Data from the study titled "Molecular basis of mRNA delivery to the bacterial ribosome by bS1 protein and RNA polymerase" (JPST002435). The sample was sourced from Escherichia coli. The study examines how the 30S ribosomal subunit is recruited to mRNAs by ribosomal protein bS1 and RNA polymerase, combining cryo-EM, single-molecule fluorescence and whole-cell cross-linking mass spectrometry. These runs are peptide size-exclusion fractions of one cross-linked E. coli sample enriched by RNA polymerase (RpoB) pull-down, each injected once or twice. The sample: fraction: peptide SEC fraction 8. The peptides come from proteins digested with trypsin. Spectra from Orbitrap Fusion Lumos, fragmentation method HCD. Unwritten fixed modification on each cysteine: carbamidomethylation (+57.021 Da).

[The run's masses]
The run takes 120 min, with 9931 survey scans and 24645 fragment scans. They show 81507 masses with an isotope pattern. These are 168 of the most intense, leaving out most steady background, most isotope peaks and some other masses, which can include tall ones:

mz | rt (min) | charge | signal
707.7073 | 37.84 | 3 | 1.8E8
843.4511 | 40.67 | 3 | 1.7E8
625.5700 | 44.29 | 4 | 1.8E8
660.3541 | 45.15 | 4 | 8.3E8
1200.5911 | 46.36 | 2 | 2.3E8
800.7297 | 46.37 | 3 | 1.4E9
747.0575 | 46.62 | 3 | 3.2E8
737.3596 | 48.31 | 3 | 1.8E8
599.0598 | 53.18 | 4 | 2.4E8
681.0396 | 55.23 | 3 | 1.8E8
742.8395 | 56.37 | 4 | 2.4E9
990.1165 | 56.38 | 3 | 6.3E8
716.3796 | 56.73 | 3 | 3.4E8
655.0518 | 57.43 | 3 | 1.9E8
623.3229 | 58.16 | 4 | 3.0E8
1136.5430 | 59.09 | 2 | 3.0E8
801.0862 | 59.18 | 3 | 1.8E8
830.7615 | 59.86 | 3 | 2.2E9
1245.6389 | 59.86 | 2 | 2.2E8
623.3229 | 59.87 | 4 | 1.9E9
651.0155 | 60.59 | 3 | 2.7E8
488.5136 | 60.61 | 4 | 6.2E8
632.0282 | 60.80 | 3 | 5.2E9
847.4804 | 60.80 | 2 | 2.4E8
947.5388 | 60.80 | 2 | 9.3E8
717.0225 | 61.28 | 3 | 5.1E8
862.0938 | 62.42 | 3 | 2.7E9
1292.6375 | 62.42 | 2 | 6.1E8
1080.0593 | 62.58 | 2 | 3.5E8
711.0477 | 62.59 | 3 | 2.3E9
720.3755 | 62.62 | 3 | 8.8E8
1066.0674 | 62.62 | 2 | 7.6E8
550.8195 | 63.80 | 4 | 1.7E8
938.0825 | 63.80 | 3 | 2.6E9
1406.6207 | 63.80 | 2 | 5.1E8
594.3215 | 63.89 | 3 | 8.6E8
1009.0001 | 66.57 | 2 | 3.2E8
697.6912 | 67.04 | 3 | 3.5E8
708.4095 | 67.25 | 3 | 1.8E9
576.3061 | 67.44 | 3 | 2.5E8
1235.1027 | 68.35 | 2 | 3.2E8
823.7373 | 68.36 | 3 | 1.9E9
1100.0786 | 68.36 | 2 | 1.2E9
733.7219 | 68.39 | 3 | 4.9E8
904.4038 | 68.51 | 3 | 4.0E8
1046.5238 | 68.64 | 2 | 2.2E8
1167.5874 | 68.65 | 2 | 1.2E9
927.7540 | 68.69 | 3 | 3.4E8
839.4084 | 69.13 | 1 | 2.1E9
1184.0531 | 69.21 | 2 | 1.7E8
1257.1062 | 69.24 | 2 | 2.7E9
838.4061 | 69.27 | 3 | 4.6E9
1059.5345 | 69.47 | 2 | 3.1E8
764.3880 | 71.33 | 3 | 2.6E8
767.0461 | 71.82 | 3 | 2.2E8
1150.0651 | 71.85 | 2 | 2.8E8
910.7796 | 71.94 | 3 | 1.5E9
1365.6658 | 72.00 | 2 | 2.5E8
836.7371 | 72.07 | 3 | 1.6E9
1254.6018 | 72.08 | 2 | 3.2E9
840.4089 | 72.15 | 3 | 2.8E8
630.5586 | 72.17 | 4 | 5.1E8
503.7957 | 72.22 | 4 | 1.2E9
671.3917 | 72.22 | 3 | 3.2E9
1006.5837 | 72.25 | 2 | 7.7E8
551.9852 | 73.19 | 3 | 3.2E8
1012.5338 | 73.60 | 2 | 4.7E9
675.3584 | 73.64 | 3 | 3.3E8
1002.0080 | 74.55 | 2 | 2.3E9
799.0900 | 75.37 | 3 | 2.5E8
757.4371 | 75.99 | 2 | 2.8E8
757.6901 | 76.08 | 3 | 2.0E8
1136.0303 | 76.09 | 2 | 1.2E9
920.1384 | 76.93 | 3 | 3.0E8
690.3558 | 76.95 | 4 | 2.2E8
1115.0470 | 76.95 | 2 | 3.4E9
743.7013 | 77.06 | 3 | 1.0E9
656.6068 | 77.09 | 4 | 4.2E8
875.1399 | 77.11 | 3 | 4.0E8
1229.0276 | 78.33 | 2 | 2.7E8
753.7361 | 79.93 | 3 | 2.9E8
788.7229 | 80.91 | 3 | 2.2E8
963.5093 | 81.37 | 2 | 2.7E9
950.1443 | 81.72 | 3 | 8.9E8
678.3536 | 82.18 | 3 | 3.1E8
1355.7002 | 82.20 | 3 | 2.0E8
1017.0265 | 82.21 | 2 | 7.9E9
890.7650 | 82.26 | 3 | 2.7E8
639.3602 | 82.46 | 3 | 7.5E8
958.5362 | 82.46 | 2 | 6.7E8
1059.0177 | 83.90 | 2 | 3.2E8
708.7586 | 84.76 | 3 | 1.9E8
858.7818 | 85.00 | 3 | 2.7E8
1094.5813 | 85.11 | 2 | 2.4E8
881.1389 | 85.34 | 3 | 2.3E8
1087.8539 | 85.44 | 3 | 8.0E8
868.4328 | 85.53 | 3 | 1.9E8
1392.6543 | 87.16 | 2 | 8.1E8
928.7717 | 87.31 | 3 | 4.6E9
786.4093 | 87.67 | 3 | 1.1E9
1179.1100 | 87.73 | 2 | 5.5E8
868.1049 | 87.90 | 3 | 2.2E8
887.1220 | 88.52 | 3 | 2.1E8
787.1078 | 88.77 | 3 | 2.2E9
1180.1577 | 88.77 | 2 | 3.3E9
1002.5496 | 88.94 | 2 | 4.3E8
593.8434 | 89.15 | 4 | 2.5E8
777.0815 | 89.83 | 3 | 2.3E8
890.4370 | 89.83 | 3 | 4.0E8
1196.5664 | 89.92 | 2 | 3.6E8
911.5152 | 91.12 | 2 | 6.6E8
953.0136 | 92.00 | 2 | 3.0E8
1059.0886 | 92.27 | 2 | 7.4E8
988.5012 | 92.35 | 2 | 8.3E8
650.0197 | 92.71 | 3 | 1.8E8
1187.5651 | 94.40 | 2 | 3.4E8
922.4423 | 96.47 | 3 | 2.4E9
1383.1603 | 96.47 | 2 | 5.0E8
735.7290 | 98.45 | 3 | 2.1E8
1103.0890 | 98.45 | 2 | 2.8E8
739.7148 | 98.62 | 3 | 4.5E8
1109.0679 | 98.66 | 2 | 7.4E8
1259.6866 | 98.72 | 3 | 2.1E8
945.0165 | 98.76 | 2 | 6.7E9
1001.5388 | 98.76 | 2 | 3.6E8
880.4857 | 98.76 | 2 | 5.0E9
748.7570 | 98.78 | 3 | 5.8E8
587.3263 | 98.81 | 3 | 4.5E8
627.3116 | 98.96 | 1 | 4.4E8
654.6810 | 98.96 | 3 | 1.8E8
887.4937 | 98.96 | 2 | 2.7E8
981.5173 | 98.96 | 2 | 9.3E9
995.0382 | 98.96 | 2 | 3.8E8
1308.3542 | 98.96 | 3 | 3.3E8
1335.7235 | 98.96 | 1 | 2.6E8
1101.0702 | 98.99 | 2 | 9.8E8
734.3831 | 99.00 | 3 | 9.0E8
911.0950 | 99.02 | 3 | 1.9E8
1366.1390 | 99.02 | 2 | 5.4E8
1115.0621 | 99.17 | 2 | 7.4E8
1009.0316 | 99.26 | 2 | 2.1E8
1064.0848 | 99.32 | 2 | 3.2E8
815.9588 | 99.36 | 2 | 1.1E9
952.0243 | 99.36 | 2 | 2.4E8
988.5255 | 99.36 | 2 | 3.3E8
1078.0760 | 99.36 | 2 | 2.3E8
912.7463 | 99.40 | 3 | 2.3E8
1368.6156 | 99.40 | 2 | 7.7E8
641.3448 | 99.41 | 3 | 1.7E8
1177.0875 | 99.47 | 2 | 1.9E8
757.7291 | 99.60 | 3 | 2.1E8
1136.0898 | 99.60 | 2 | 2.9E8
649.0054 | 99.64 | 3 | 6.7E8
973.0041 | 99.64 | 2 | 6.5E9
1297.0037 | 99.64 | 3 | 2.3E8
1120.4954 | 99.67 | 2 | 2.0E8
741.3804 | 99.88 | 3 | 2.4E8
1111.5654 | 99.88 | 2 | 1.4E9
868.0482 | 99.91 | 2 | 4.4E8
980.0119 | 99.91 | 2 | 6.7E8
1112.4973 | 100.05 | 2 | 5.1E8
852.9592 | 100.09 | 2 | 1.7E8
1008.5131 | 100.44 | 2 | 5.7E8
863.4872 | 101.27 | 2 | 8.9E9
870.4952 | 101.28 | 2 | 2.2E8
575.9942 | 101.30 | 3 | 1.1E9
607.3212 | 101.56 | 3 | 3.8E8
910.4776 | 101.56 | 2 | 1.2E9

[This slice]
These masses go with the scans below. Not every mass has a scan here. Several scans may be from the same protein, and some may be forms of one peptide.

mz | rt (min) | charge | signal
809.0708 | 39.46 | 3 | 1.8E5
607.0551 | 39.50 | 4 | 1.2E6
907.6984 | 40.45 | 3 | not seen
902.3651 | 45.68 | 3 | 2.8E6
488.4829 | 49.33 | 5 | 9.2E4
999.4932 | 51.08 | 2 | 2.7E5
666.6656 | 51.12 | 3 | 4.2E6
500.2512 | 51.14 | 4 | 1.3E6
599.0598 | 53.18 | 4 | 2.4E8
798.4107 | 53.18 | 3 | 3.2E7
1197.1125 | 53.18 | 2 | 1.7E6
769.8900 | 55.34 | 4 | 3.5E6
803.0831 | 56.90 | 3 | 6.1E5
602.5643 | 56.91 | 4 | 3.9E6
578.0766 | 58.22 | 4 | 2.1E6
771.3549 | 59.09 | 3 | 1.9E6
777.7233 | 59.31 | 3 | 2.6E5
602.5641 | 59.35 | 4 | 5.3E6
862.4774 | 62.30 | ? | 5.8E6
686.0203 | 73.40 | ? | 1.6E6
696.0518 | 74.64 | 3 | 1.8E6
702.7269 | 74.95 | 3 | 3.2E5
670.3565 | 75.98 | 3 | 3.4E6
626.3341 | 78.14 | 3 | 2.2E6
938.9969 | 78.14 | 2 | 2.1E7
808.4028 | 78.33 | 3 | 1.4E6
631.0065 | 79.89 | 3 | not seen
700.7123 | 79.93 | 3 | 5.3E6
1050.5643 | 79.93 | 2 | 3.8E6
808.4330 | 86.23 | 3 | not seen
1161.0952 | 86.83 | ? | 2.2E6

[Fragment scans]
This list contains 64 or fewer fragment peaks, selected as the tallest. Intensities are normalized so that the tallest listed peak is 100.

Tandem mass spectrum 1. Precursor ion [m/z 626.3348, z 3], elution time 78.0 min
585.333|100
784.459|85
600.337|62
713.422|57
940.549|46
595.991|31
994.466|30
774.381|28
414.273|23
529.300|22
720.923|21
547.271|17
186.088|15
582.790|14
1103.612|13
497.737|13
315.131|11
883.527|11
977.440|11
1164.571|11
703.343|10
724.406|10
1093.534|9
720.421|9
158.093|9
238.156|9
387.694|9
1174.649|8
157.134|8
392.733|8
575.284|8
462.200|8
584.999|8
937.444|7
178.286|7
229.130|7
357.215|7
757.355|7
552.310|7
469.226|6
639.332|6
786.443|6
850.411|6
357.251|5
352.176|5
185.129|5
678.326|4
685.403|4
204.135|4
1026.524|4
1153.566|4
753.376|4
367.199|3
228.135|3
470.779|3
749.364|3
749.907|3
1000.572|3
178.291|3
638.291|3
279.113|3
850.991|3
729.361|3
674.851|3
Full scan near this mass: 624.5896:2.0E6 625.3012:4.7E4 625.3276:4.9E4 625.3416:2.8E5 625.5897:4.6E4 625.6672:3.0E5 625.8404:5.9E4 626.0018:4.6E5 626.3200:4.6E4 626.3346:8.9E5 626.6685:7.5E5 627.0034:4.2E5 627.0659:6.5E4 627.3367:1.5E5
Best candidate: NAEFLQAYGVAIADGPLK
Assignment confidence: secure
Annotated peaks:
157.134,int. AI-28
158.093,a2
185.129,int. AI
186.088,b2
228.135,int. GVA
315.131,b3
357.215,y7(2+)
357.251,y3
392.733,y8(2+)
414.273,y4
462.200,b4
470.779,y10(2+)
529.300,y5
552.310,y11(2+)
575.284,b5
600.337,y6
703.343,b6
713.422,y7
757.355,b7-17
774.381,b7
784.459,y8
883.527,y9
937.444,b8
940.549,y10
977.440,b9-17
994.466,b9
1093.534,b10
1103.612,y11
1164.571,b11
1174.649,y12

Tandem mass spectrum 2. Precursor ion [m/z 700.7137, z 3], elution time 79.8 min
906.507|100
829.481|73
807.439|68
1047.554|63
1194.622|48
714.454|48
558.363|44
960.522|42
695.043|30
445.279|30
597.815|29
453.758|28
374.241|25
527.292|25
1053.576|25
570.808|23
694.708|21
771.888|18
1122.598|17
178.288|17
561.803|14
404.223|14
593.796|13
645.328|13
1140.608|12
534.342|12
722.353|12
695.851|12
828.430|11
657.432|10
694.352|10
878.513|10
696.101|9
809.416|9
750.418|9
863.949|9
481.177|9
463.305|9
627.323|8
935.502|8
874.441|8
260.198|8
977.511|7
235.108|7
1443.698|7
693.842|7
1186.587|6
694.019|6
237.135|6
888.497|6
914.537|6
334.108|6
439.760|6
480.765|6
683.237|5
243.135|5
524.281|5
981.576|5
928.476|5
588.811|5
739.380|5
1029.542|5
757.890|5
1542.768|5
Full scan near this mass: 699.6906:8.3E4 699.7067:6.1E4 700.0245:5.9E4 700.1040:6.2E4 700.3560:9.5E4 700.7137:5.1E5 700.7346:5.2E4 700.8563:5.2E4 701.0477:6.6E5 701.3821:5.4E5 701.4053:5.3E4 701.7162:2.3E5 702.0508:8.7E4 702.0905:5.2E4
Best candidate: HVLIATDGVFSMDGVIANLK
Assignment confidence: secure
Annotated peaks:
235.108,int. FS
237.135,b2
260.198,y2
334.108,int. SMD
374.241,y3
404.223,b8(2+)
445.279,y4
453.758,b9(2+)
463.305,b4
480.765,y9(2+)
481.177,int. FSMD
524.281,y10(2+)
527.292,b10(2+)
534.342,b5
558.363,y5
561.803,b11-18(2+)
570.808,b11(2+)
588.811,y11-18(2+)
597.815,y11(2+)
627.323,b12-18(2+)
657.432,y6
693.842,b13(2+)
694.708,prec-18(3+)
695.043,prec-17(3+)
714.454,y7
722.353,b14(2+)
750.418,b7
771.888,b15(2+)
807.439,b8
828.430,b16(2+)
829.481,y8
863.949,b17(2+)
878.513,a9
888.497,b9-18
906.507,b9
960.522,y9
977.511,b19(2+)
1029.542,y10-18
1047.554,y10
1053.576,b10
1122.598,b11-18
1140.608,b11
1194.622,y11
1443.698,b14
1542.768,b15

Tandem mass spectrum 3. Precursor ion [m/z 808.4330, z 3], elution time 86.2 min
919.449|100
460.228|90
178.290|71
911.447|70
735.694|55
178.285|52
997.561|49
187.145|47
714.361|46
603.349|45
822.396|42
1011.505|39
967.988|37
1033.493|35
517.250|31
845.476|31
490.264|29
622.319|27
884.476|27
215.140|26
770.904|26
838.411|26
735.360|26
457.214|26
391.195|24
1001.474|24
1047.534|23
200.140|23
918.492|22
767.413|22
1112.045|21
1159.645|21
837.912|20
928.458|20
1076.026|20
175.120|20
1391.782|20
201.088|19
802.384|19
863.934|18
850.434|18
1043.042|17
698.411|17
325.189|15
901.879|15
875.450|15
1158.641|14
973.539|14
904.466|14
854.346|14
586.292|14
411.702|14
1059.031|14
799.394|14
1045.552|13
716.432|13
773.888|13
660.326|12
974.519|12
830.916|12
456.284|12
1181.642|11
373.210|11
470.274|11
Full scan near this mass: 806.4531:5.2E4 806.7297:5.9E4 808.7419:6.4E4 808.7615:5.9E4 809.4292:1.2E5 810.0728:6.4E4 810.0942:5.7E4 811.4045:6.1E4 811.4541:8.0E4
Best candidate: no reliable match
Part of the spectrum fits: TIQLLEGELPSPINPPSGCVFR [z=3] - y1 175.120, b2 215.140, b4 456.284, b6 698.411, y7 822.396, b8 884.476, y8 919.449, b9 997.561, y9 1033.493, b11 1181.642, b13 1391.782

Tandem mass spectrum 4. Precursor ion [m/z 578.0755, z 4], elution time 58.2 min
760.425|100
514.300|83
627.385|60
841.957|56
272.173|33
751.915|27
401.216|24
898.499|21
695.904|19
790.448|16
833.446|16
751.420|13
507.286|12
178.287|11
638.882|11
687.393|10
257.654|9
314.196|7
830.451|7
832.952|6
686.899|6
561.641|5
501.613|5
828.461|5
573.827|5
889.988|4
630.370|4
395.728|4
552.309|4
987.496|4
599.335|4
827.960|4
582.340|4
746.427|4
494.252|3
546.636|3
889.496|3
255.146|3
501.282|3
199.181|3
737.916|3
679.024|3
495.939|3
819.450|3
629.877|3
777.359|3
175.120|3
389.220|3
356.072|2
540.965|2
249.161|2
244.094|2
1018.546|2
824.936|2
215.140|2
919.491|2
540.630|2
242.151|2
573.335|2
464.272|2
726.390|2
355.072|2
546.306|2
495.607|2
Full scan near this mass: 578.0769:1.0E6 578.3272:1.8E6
Best candidate: QLFIHRPTIGLNEYLIEPR
Assignment confidence: secure
Annotated peaks:
175.120,y1
215.140,int. TI
242.151,b2
244.094,int. NE
255.146,y2-17
257.654,y4(2+)
272.173,y2
314.196,y5(2+)
389.220,b3
395.728,y6(2+)
401.216,y3
464.272,b12(3+)
507.286,b13(3+)
514.300,y4
561.641,b14(3+)
573.335,b10-18(2+)
582.340,b10(2+)
599.335,b15(3+)
627.385,y5
629.877,b11-18(2+)
630.370,b11-17(2+)
638.882,b11(2+)
686.899,b12-18(2+)
687.393,b12-17(2+)
695.904,b12(2+)
751.420,b13-18(2+)
751.915,b13-17(2+)
760.425,b13(2+)
790.448,y6
832.952,b14-18(2+)
833.446,b14-17(2+)
841.957,b14(2+)
889.496,b15-18(2+)
889.988,b15-17(2+)
898.499,b15(2+)
919.491,y7

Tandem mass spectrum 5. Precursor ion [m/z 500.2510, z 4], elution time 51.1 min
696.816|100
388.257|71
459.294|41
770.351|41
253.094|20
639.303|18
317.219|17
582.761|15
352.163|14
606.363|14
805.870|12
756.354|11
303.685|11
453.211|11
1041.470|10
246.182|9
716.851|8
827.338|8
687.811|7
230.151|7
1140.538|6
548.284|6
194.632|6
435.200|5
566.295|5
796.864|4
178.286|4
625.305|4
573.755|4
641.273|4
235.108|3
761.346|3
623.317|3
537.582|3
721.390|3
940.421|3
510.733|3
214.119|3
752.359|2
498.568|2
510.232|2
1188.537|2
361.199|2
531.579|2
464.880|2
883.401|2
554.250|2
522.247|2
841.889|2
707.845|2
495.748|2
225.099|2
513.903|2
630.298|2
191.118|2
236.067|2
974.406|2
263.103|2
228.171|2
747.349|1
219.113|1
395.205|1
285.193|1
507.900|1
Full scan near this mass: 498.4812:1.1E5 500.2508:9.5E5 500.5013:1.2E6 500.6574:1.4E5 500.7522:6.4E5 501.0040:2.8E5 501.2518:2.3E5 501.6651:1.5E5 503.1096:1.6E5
Best candidate: DHVTLGEMHSGLDFAAAVK
Assignment confidence: secure
Annotated peaks:
191.118,int. FA-28
194.632,y4(2+)
214.119,int. AAA
219.113,int. FA
225.099,a2
228.171,y2-18
230.151,y5(2+)
235.108,int. DF-28
246.182,y2
253.094,b2
263.103,int. DF
303.685,y6(2+)
317.219,y3
352.163,b3
361.199,y7(2+)
388.257,y4
395.205,int. HSGL
435.200,b4-18
453.211,b4
459.294,y5
464.880,b13(3+)
495.748,prec-18(4+)
510.733,b9(2+)
513.903,b14(3+)
537.582,b15(3+)
548.284,b5-18
554.250,b10(2+)
566.295,b5
573.755,b11-18(2+)
582.761,b11(2+)
606.363,y6
623.317,b6
630.298,b12-18(2+)
639.303,b12(2+)
687.811,b13-18(2+)
696.816,b13(2+)
707.845,y14-18(2+)
716.851,y14(2+)
721.390,y7
752.359,b7
761.346,b14-18(2+)
770.351,b14(2+)
796.864,b15-18(2+)
805.870,b15(2+)
883.401,b8

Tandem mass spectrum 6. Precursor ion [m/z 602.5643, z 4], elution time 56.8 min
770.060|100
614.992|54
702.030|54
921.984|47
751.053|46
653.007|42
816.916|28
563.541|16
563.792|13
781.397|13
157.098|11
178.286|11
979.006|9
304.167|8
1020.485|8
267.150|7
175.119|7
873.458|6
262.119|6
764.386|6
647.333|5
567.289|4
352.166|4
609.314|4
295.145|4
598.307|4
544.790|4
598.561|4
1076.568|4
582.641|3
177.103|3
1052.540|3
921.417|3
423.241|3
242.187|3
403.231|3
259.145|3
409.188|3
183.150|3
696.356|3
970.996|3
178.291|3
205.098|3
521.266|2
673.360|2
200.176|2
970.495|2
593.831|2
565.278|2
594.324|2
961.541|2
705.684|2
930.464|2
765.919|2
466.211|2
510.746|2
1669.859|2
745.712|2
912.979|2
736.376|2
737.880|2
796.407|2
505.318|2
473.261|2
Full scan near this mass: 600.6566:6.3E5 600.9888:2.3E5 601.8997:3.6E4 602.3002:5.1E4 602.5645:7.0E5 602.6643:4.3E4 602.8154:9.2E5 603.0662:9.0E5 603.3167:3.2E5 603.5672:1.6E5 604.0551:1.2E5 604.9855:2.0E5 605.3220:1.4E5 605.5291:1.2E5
Best candidate: VGFFNPIASEKEE[Methyl]GTRLDLDR
Assignment confidence: favoured
Other contenders: VGFFNPIASEKE[Methyl]EGTRLDLDR, outside chance
The peaks do not settle the modification site.
Annotated peaks under the best match:
157.098,b2
175.119,y1
177.103,int. GF-28
205.098,int. GF
262.119,int. FN
267.150,int. FF-28
295.145,int. FF
304.167,b3
352.166,int. GFF
403.231,y3
409.188,int. FFN
466.211,int. GFFN
473.261,y8(2+)
521.266,y13(3+)
544.790,y9(2+)
563.541,y19(4+)
563.792,y19(4+) 13C
565.278,b5
582.641,y15(3+)
598.307,prec-17(4+)
598.561,prec-17(4+) 13C
609.314,y10(2+)
614.992,y16(3+)
653.007,y17(3+)
673.360,y11(2+)
702.030,y18(3+)
737.880,y12(2+)
751.053,y19(3+)
770.060,y20(3+)
781.397,y13(2+)
816.916,y14(2+)
873.458,y15(2+)
912.979,y16-18(2+)
921.984,y16(2+)
970.495,y17-17(2+)
970.996,y17-17(2+) 13C
979.006,y17(2+)
1052.540,y18(2+)

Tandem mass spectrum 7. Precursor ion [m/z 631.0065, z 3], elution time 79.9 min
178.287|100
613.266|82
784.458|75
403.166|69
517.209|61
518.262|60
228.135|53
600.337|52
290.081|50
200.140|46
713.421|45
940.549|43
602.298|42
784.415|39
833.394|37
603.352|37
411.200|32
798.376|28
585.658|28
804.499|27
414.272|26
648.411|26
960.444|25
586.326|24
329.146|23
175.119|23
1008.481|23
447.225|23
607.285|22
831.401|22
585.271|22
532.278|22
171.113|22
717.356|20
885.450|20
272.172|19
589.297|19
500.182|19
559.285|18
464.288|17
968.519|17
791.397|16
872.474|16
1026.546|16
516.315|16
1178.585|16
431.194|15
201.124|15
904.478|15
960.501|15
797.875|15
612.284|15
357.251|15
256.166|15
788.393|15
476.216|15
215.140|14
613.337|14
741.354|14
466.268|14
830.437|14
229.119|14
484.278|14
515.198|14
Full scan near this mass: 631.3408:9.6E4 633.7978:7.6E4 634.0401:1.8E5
Against scan 1, this peptide measures about 14.02 Da heavier. The peaks in common include that scan's y3, y4, y6, y7, y8 and y10. Moved by the same mass: that scan's b3 to 329.146, b4 to 476.216, b5 to 589.297, b6 to 717.356, b7 to 788.393.
Best candidate: NAE[Methyl]FLQAYGVAIADGPLK
Assignment confidence: probable
Annotated peaks:
228.135,int. GVA
256.166,int. AIA
329.146,b3
357.251,y3
414.272,y4
476.216,b4
532.278,int. E[Methyl]FLQ
589.297,b5
600.337,y6
713.421,y7
717.356,b6
784.458,y8
788.393,b7
940.549,y10
1008.481,b9
1178.585,b11

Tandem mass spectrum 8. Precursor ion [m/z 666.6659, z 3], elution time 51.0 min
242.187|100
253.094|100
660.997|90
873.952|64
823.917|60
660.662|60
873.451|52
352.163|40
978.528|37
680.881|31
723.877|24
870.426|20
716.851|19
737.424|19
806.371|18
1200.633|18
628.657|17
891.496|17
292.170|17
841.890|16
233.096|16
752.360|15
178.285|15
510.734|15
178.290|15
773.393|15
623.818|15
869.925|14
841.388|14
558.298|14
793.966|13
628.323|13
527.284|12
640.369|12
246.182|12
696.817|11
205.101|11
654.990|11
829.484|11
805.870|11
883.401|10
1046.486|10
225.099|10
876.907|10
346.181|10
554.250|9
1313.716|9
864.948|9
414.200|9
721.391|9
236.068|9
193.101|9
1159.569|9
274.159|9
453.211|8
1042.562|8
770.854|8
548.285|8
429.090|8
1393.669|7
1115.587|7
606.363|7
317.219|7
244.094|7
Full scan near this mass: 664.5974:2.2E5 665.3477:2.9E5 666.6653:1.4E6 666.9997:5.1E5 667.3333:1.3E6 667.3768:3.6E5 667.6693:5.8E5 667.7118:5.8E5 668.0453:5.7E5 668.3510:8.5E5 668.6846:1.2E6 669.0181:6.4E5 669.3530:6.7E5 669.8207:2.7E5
The same neutral mass as scan 5, at another charge and at about the same time. Shared peaks include scan 5's b10(2+), b13(2+), b15(2+), y2, y3, y6, y7 and y14(2+).
Best candidate: DHVTLGEMHSGLDFAAAVK
Assignment confidence: secure
Annotated peaks:
225.099,a2
246.182,y2
253.094,b2
317.219,y3
352.163,b3
453.211,b4
510.734,b9(2+)
548.285,b5-18
554.250,b10(2+)
558.298,y11(2+)
606.363,y6
623.818,y12(2+)
628.323,y18(3+)
628.657,y18(3+) 13C
660.662,prec-18(3+)
660.997,prec-17(3+)
696.817,b13(2+)
716.851,y14(2+)
721.391,y7
752.360,b7
773.393,y15(2+)
805.870,b15(2+)
806.371,b15(2+) 13C
823.917,y16(2+)
841.388,b16(2+)
841.890,b16(2+) 13C
873.451,y17(2+)
873.952,y17(2+) 13C
876.907,b17(2+)
883.401,b8
891.496,y9
978.528,y10
1115.587,y11

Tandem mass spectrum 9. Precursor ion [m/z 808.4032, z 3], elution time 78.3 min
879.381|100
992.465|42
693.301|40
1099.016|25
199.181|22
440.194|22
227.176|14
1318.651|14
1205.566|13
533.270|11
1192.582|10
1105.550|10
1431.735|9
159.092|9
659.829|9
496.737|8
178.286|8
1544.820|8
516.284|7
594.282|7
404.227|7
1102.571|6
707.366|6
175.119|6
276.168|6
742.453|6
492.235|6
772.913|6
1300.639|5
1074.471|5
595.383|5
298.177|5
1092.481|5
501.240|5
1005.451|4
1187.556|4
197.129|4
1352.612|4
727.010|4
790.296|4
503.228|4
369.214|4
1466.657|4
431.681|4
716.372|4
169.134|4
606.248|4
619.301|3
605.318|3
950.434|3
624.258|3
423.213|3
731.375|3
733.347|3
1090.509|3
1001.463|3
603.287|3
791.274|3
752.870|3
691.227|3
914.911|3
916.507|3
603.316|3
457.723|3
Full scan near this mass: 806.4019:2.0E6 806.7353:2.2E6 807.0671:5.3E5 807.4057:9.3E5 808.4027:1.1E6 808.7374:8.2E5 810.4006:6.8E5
Best candidate: IIPVTAFSQNCSLIWCEQTR
Assignment confidence: secure
Annotated peaks:
159.092,Imm-W
169.134,int. PV-28
175.119,y1
197.129,int. PV
199.181,a2
227.176,b2
276.168,y2
298.177,int. PVT
369.214,int. PVTA
404.227,y3
431.681,y6-17(2+)
440.194,y6(2+)
496.737,y7(2+)
516.284,int. PVTAF
533.270,y4
595.383,b6
603.316,int. PVTAFS
693.301,y5
742.453,b7
879.381,y6
914.911,y14(2+)
950.434,y15(2+)
992.465,y7
1090.509,y18-17(2+)
1099.016,y18(2+)
1105.550,y8
1192.582,y9
1300.639,b12-18
1318.651,b12
1352.612,y10
1431.735,b13
1466.657,y11
1544.820,b14

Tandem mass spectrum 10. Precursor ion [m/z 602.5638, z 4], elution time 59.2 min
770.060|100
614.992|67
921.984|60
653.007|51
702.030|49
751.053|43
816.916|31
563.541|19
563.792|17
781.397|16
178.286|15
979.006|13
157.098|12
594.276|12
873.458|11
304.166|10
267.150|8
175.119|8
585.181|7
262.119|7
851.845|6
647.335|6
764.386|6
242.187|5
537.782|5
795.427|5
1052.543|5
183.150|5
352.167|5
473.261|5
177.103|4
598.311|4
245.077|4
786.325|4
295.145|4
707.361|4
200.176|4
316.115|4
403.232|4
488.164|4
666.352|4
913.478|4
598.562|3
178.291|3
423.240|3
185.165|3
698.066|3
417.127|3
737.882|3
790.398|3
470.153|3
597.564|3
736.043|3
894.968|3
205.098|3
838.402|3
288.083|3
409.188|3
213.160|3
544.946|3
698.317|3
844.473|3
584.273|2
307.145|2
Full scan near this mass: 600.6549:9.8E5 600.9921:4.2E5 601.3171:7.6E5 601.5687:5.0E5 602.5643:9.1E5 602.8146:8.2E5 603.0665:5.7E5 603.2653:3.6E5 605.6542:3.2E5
Best candidate: VGFFNPIASE[Methyl]KEEGTRLDLDR
Assignment confidence: favoured
Other contenders: VGFFNPIASEKE[Methyl]EGTRLDLDR, outside chance
The peaks do not settle the modification site.
Annotated peaks under the best match:
157.098,b2
175.119,y1
177.103,int. GF-28
205.098,int. GF
262.119,int. FN
267.150,int. FF-28
295.145,int. FF
304.166,b3
316.115,int. EEG
352.167,int. GFF
403.232,y3
409.188,int. FFN
473.261,y8(2+)
537.782,y9(2+)
544.946,y14(3+)
563.541,y19(4+)
563.792,y19(4+) 13C
598.311,prec-17(4+)
598.562,prec-17(4+) 13C
614.992,y16(3+)
653.007,y17(3+)
666.352,y11(2+)
702.030,y18(3+)
737.882,y12(2+)
751.053,y19(3+)
770.060,y20(3+)
781.397,y13(2+)
816.916,y14(2+)
873.458,y15(2+)
913.478,y16-17(2+)
921.984,y16(2+)
979.006,y17(2+)
1052.543,y18(2+)

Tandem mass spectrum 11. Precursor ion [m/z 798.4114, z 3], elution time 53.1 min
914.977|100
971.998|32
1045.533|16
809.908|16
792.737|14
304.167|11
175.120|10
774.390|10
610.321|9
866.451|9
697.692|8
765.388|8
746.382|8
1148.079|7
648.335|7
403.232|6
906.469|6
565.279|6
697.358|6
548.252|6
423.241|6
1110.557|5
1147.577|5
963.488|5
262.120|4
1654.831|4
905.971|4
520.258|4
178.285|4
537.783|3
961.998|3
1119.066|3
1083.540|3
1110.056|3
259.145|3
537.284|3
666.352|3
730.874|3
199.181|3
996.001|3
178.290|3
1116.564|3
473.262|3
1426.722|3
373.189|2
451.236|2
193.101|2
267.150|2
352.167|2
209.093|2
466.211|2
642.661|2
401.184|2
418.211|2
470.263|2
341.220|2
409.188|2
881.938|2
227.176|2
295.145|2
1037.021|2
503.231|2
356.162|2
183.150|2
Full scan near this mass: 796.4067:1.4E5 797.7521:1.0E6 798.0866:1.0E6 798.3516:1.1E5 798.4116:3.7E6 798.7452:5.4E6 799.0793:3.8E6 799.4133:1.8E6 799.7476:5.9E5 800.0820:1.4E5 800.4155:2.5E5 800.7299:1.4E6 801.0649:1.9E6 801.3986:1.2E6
Best candidate: VGFFNPIASEKEEGTRLDLDR
Assignment confidence: secure
Annotated peaks:
175.120,y1
262.120,int. FN
267.150,int. FF-28
295.145,int. FF
304.167,b3
352.167,int. GFF
403.232,y3
409.188,int. FFN
423.241,a4
451.236,b4
466.211,int. GFFN
473.262,y8(2+)
537.284,a5
537.783,y9(2+)
548.252,b5-17
565.279,b5
666.352,y11(2+)
697.358,y18(3+)
697.692,y18(3+) 13C
730.874,y12(2+)
746.382,y19(3+)
765.388,y13-18(2+)
774.390,y13(2+)
792.737,prec-17(3+)
809.908,y14(2+)
866.451,y15(2+)
881.938,b16(2+)
905.971,y16-18(2+)
906.469,y16-17(2+)
914.977,y16(2+)
963.488,y17-17(2+)
971.998,y17(2+)
996.001,b18(2+)
1037.021,y18-17(2+)
1045.533,y18(2+)
1110.056,b20(2+)
1110.557,y19-17(2+)
1119.066,y19(2+)
1147.577,y20(2+)
1148.079,y20(2+) 13C

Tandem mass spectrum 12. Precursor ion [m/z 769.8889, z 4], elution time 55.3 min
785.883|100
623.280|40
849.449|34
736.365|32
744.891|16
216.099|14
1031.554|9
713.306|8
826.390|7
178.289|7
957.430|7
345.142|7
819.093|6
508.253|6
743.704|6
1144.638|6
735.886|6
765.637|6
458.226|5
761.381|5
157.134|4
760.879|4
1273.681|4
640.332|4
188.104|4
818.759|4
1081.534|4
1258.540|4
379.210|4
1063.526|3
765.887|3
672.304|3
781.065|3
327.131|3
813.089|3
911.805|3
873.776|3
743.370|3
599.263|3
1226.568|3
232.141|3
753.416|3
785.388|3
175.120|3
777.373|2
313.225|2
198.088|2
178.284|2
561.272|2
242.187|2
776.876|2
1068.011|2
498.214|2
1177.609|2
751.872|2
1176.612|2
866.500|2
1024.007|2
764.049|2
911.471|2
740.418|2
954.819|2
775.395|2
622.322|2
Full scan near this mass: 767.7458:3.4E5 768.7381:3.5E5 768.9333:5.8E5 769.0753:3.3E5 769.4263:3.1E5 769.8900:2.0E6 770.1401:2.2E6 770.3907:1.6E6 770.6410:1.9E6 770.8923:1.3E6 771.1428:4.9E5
Best candidate: no peptide assigned

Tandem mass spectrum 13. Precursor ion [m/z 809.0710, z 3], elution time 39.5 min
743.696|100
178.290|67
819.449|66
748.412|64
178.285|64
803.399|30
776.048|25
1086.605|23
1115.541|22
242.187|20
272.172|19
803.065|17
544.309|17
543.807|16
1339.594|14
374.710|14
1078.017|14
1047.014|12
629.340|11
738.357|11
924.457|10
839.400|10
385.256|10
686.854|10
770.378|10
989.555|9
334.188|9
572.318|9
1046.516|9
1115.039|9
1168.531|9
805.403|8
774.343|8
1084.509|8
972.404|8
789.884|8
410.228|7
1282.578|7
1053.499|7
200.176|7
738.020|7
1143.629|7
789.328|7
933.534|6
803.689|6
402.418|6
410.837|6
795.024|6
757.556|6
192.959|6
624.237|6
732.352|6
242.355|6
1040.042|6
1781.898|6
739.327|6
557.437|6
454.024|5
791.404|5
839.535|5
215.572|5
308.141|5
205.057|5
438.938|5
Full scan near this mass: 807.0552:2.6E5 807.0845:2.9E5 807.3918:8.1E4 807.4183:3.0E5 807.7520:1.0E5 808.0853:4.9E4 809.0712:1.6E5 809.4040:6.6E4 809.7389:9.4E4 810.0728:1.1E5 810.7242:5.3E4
Best candidate: VPHGAEFSVEDNGPGIAPEHIPR
Assignment confidence: secure
Annotated peaks:
272.172,y2
334.188,b3
374.710,y6(2+)
385.256,y3
410.228,y7(2+)
543.807,y10(2+)
544.309,y10(2+) 13C
572.318,y11(2+)
629.340,y12(2+)
686.854,y13(2+)
738.357,b7
743.696,y21(3+)
748.412,y6
776.048,y22(3+)
803.065,prec-18(3+)
803.399,prec-17(3+)
819.449,y7
839.400,b17(2+)
924.457,b9
989.555,y9
1046.516,y20(2+)
1047.014,y20(2+) 13C
1053.499,b10
1086.605,y10
1115.039,y21(2+)
1115.541,y21(2+) 13C
1143.629,y11
1168.531,b11
1282.578,b12
1339.594,b13

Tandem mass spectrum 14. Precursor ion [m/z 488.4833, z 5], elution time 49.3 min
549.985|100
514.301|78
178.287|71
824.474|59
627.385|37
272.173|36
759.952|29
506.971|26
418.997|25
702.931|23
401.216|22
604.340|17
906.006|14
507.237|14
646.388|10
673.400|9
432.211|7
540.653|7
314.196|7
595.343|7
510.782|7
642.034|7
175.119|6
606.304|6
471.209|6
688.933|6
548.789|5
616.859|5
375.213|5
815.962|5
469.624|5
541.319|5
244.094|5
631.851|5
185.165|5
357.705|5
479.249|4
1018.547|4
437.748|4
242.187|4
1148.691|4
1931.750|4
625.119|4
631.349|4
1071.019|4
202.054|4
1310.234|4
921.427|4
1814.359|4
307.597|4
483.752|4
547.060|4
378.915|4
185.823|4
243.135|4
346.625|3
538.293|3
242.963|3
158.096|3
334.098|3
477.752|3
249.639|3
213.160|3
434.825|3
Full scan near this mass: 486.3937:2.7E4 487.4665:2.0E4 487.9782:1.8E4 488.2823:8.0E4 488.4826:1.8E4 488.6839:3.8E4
Best candidate: KQLFIHRPTIGLNEYLIEPR isolated at M+1
Assignment confidence: probable
Annotated peaks:
175.119,y1
243.135,int. IE
244.094,int. NE
272.173,y2
314.196,y5(2+)
401.216,y3
506.971,b13(3+)
514.301,y4
549.985,b14(3+)
604.340,b15(3+)
627.385,y5
642.034,b16(3+)
646.388,b11(2+)
702.931,b12(2+)
759.952,b13(2+)
815.962,b14-17(2+)
824.474,b14(2+)
906.006,b15(2+)

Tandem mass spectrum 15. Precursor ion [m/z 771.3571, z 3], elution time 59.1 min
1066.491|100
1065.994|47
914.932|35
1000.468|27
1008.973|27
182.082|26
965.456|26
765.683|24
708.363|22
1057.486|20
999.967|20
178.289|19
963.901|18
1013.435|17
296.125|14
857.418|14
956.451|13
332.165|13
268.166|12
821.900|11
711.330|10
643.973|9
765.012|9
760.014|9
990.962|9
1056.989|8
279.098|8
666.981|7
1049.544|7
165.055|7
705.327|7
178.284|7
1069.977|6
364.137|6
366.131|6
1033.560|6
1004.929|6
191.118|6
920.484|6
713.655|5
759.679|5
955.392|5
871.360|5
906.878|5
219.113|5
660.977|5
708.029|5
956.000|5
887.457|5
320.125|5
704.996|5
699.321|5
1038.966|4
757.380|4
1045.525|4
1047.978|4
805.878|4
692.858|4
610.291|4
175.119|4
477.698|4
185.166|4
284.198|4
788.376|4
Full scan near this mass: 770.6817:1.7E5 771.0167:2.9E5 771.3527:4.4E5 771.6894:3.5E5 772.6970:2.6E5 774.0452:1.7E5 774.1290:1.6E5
Best candidate: FAGDLFHTRPLEEEADTSNY
Assignment confidence: secure
Annotated peaks:
182.082,y1
191.118,a2
219.113,b2
279.098,y2-17
296.125,y2
366.131,y3-17
692.858,b12(2+)
757.380,b13(2+)
765.683,prec-17(3+)
788.376,b7
821.900,b14(2+)
857.418,b15(2+)
914.932,b16(2+)
956.451,b17-18(2+)
965.456,b17(2+)
999.967,b18-18(2+)
1000.468,b18-17(2+)
1008.973,b18(2+)
1038.966,y18-17(2+)
1045.525,b9
1056.989,b19-18(2+)
1057.486,b19-17(2+)
1065.994,b19(2+)
1066.491,b19(2+) 13C

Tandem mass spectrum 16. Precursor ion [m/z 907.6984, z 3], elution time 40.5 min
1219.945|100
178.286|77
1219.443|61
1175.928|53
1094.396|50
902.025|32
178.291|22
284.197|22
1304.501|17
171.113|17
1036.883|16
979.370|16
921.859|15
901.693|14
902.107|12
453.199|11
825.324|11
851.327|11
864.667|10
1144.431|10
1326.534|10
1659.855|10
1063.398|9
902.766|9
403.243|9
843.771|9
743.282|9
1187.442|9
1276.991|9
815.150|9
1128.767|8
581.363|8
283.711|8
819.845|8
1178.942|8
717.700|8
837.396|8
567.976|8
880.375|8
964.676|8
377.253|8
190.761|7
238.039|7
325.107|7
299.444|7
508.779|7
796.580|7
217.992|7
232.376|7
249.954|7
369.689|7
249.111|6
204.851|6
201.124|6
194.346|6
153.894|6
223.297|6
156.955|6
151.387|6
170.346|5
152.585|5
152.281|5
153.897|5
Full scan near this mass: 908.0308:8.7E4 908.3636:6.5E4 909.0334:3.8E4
Best candidate: LGLSYDDDEEEEEDEKQEDM[Oxidation]MR
Assignment confidence: uncertain
Other contenders: LGLSYDDDEEEEEDEKQEDMM[Oxidation]R, uncertain
The peaks do not settle the modification site.
Annotated peaks under the best match:
171.113,b2
284.197,b3
453.199,y3
825.324,y6
901.693,prec-18(3+)
902.025,prec-17(3+)
921.859,y14(2+)
979.370,y15(2+)
1036.883,y16(2+)
1094.396,y17(2+)
1175.928,y18(2+)
1187.442,y19-64(2+)
1219.443,y19(2+)
1219.945,y19(2+) 13C
1304.501,y21(2+)
1326.534,y10

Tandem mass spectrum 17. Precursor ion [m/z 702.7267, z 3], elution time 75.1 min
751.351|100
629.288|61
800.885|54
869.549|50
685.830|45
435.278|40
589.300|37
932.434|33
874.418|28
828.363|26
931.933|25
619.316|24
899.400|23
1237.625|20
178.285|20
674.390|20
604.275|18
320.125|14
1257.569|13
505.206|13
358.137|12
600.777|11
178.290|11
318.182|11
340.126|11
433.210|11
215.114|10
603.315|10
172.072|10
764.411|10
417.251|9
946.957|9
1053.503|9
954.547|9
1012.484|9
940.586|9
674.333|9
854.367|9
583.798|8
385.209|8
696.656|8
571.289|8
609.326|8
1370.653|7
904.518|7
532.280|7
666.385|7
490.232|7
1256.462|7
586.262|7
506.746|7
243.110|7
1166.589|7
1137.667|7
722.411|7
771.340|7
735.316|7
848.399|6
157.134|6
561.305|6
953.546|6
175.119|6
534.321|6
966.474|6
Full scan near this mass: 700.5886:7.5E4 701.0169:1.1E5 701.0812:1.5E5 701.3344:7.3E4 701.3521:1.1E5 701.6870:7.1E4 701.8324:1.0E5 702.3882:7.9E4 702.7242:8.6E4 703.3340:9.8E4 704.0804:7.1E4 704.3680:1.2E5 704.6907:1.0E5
Best candidate: SRPYLFSN[Deamidated]SLAPAIVAASIK
Assignment confidence: favoured
Annotated peaks:
435.278,y9(2+)
583.798,b10(2+)
619.316,b11(2+)
764.411,b6
869.549,y9
940.586,y10
966.474,b8
1053.503,b9
1166.589,b10
1237.625,b11

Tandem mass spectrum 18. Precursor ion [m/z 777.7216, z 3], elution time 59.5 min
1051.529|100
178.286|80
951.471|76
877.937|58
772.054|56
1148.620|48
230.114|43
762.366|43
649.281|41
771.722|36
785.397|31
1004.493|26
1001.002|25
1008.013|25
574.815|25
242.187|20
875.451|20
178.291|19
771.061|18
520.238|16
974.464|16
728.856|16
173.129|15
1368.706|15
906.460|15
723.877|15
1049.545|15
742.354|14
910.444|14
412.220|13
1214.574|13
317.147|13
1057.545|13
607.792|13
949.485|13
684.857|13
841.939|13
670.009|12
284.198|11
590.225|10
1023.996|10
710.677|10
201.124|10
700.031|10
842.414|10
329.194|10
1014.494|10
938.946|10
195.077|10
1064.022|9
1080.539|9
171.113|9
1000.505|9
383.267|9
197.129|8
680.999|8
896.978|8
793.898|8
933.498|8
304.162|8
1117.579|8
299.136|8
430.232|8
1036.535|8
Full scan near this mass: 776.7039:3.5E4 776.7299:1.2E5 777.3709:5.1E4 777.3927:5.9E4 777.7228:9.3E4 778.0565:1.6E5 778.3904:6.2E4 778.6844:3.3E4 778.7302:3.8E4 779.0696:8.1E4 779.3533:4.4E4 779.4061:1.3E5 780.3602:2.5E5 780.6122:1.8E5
Best candidate: SEKPM[Oxidation]LSPQAELELLETDER
Assignment confidence: probable
Annotated peaks:
304.162,y2
520.238,y4
607.792,b11(2+)
649.281,y5
728.856,b13(2+)
762.366,y6
771.722,prec-18(3+)
772.054,prec-18(3+) 13C
785.397,b14(2+)
841.939,b15(2+)
875.451,y7
906.460,b16(2+)
1004.493,y8
1014.494,b9
1117.579,y9
1214.574,b11

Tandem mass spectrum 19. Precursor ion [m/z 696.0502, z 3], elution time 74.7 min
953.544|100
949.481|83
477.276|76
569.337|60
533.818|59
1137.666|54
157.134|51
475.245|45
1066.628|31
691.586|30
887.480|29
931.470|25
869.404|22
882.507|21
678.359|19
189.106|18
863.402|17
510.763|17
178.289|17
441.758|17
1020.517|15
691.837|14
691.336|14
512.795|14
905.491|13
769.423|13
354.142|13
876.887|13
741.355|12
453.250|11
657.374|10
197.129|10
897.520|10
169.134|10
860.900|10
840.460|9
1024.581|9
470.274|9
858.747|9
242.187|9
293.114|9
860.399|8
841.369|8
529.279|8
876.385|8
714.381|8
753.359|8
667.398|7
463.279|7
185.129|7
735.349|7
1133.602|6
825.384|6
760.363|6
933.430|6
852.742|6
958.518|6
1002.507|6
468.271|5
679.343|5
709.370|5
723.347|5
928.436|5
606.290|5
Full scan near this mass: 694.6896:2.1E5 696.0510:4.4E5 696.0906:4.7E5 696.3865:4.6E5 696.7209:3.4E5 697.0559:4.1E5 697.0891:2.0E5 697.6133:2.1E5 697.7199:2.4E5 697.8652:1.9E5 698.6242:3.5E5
Best candidate: no reliable match

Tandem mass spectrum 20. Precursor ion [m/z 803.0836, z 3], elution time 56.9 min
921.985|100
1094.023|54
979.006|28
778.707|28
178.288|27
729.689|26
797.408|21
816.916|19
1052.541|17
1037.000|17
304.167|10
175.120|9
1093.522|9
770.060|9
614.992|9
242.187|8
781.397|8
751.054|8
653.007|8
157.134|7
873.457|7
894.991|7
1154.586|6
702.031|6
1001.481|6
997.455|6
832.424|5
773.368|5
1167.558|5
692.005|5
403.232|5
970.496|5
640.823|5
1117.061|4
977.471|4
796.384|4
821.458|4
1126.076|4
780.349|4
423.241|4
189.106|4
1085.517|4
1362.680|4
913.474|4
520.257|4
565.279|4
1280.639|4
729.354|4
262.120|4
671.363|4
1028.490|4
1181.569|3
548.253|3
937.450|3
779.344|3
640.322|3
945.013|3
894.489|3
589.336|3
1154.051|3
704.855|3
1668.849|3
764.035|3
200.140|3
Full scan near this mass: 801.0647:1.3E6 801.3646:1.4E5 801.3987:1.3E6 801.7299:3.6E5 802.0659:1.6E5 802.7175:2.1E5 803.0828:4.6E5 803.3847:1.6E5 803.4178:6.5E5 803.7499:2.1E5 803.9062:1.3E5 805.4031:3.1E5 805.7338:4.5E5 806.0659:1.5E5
Best candidate: unidentified

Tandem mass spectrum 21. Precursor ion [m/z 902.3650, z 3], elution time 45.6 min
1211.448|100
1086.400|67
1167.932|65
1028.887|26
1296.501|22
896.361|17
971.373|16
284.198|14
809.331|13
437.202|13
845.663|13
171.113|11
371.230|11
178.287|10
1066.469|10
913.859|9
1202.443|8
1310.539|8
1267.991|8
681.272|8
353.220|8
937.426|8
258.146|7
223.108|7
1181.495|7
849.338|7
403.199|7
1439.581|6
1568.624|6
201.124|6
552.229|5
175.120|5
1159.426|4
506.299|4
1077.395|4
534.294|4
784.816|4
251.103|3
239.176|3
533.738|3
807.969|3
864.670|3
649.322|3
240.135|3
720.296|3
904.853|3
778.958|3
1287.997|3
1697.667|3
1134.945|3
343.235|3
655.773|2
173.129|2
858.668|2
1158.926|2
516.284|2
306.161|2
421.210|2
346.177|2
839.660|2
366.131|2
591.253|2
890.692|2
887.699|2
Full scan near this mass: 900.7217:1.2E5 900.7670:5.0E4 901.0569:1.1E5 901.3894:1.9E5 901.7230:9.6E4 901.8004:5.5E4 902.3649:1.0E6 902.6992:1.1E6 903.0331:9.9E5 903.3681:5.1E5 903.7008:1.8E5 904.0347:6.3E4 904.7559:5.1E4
Best candidate: LGLSYDDDEEEEEDEKQEDMMR
Assignment confidence: secure
Annotated peaks:
171.113,b2
173.129,int. LS-28
175.120,y1
201.124,int. LS
223.108,int. SY-28
240.135,int. EK-18
251.103,int. SY
258.146,int. EK
284.198,b3
306.161,y2
343.235,a4
353.220,b4-18
366.131,int. SYD
371.230,b4
421.210,int. GLSY
437.202,y3
506.299,a5
516.284,b5-18
533.738,y8(2+)
534.294,b5
552.229,y4
591.253,y9(2+)
649.322,b6
655.773,y10(2+)
681.272,y5
720.296,y11(2+)
784.816,y12(2+)
807.969,y19(3+)
809.331,y6
845.663,y20(3+)
849.338,y13(2+)
864.670,y21(3+)
896.361,prec-18(3+)
904.853,y14-18(2+)
913.859,y14(2+)
937.426,y7
971.373,y15(2+)
1028.887,y16(2+)
1066.469,y8
1077.395,y17-18(2+)
1086.400,y17(2+)
1134.945,b19(2+)
1158.926,y18-18(2+)
1159.426,y18-17(2+)
1167.932,y18(2+)
1181.495,y9
1202.443,y19-18(2+)
1211.448,y19(2+)
1267.991,y20(2+)
1287.997,y21-17(2+)
1296.501,y21(2+)
1310.539,y10
1439.581,y11
1568.624,y12
1697.667,y13

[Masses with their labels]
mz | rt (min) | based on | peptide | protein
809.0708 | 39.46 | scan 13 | VPHGAEFSVEDNGPGIAPEHIPR | phoR
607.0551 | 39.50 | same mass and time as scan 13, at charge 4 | VPHGAEFSVEDNGPGIAPEHIPR | phoR
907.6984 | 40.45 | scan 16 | LGLSYDDDEEEEEDEKQEDM[Oxidation]MR (site uncertain) | yihI
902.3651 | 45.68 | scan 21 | LGLSYDDDEEEEEDEKQEDMMR | yihI
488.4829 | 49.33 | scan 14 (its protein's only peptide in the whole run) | KQLFIHRPTIGLNEYLIEPR isolated at M+1 | srkA (rests on one peptide)
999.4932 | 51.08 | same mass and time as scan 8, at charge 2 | DHVTLGEMHSGLDFAAAVK | serS
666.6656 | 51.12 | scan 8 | DHVTLGEMHSGLDFAAAVK | serS
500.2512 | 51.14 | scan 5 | DHVTLGEMHSGLDFAAAVK | serS
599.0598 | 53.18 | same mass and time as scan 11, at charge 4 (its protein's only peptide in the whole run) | VGFFNPIASEKEEGTRLDLDR | rpsP (rests on one peptide)
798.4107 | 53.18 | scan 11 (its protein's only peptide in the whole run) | VGFFNPIASEKEEGTRLDLDR | rpsP (rests on one peptide)
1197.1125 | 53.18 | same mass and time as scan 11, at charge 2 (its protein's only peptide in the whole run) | VGFFNPIASEKEEGTRLDLDR | rpsP (rests on one peptide)
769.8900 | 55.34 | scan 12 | unknown | -
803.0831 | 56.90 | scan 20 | unknown | -
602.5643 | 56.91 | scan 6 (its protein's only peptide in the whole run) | VGFFNPIASEKEE[Methyl]GTRLDLDR (site uncertain) | rpsP (rests on one peptide)
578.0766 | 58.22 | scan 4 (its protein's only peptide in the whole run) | QLFIHRPTIGLNEYLIEPR | srkA (rests on one peptide)
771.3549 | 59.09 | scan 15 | FAGDLFHTRPLEEEADTSNY | serS
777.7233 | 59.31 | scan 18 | SEKPM[Oxidation]LSPQAELELLETDER | yihI
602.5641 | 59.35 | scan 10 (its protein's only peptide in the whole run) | VGFFNPIASE[Methyl]KEEGTRLDLDR (site uncertain) | rpsP (rests on one peptide)
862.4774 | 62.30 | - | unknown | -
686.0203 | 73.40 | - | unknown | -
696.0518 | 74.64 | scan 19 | unknown | -
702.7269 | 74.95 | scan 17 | SRPYLFSN[Deamidated]SLAPAIVAASIK (uncertain) | kbl, if the peptide is right
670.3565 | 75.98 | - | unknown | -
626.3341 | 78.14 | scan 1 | NAEFLQAYGVAIADGPLK | tpx
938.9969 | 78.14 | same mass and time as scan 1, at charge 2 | NAEFLQAYGVAIADGPLK | tpx
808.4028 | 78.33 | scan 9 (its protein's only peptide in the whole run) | IIPVTAFSQNCSLIWCEQTR | gloC (rests on one peptide)
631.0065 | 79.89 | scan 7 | NAE[Methyl]FLQAYGVAIADGPLK | tpx
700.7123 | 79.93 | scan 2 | HVLIATDGVFSMDGVIANLK | kbl
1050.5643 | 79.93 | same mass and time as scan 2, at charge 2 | HVLIATDGVFSMDGVIANLK | kbl
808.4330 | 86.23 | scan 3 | unknown | -
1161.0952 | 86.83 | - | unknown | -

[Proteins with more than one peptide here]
- Scans 4 and 14: 2 peptides of Stress response kinase A (srkA, Q8X8H9). These scans cover residues 138-157 of its 328 residues.
- Scans 5, 8 and 15: 2 peptides of Serine--tRNA ligase (serS, P0A8L3). These scans cover residues 138-156 and 213-232 of its 430 residues.
- Scans 16, 18 and 21: 2 peptides of Der GTPase-activating protein YihI (yihI, Q8X8G9). These scans cover residues 87-106 and 142-163 of its 168 residues.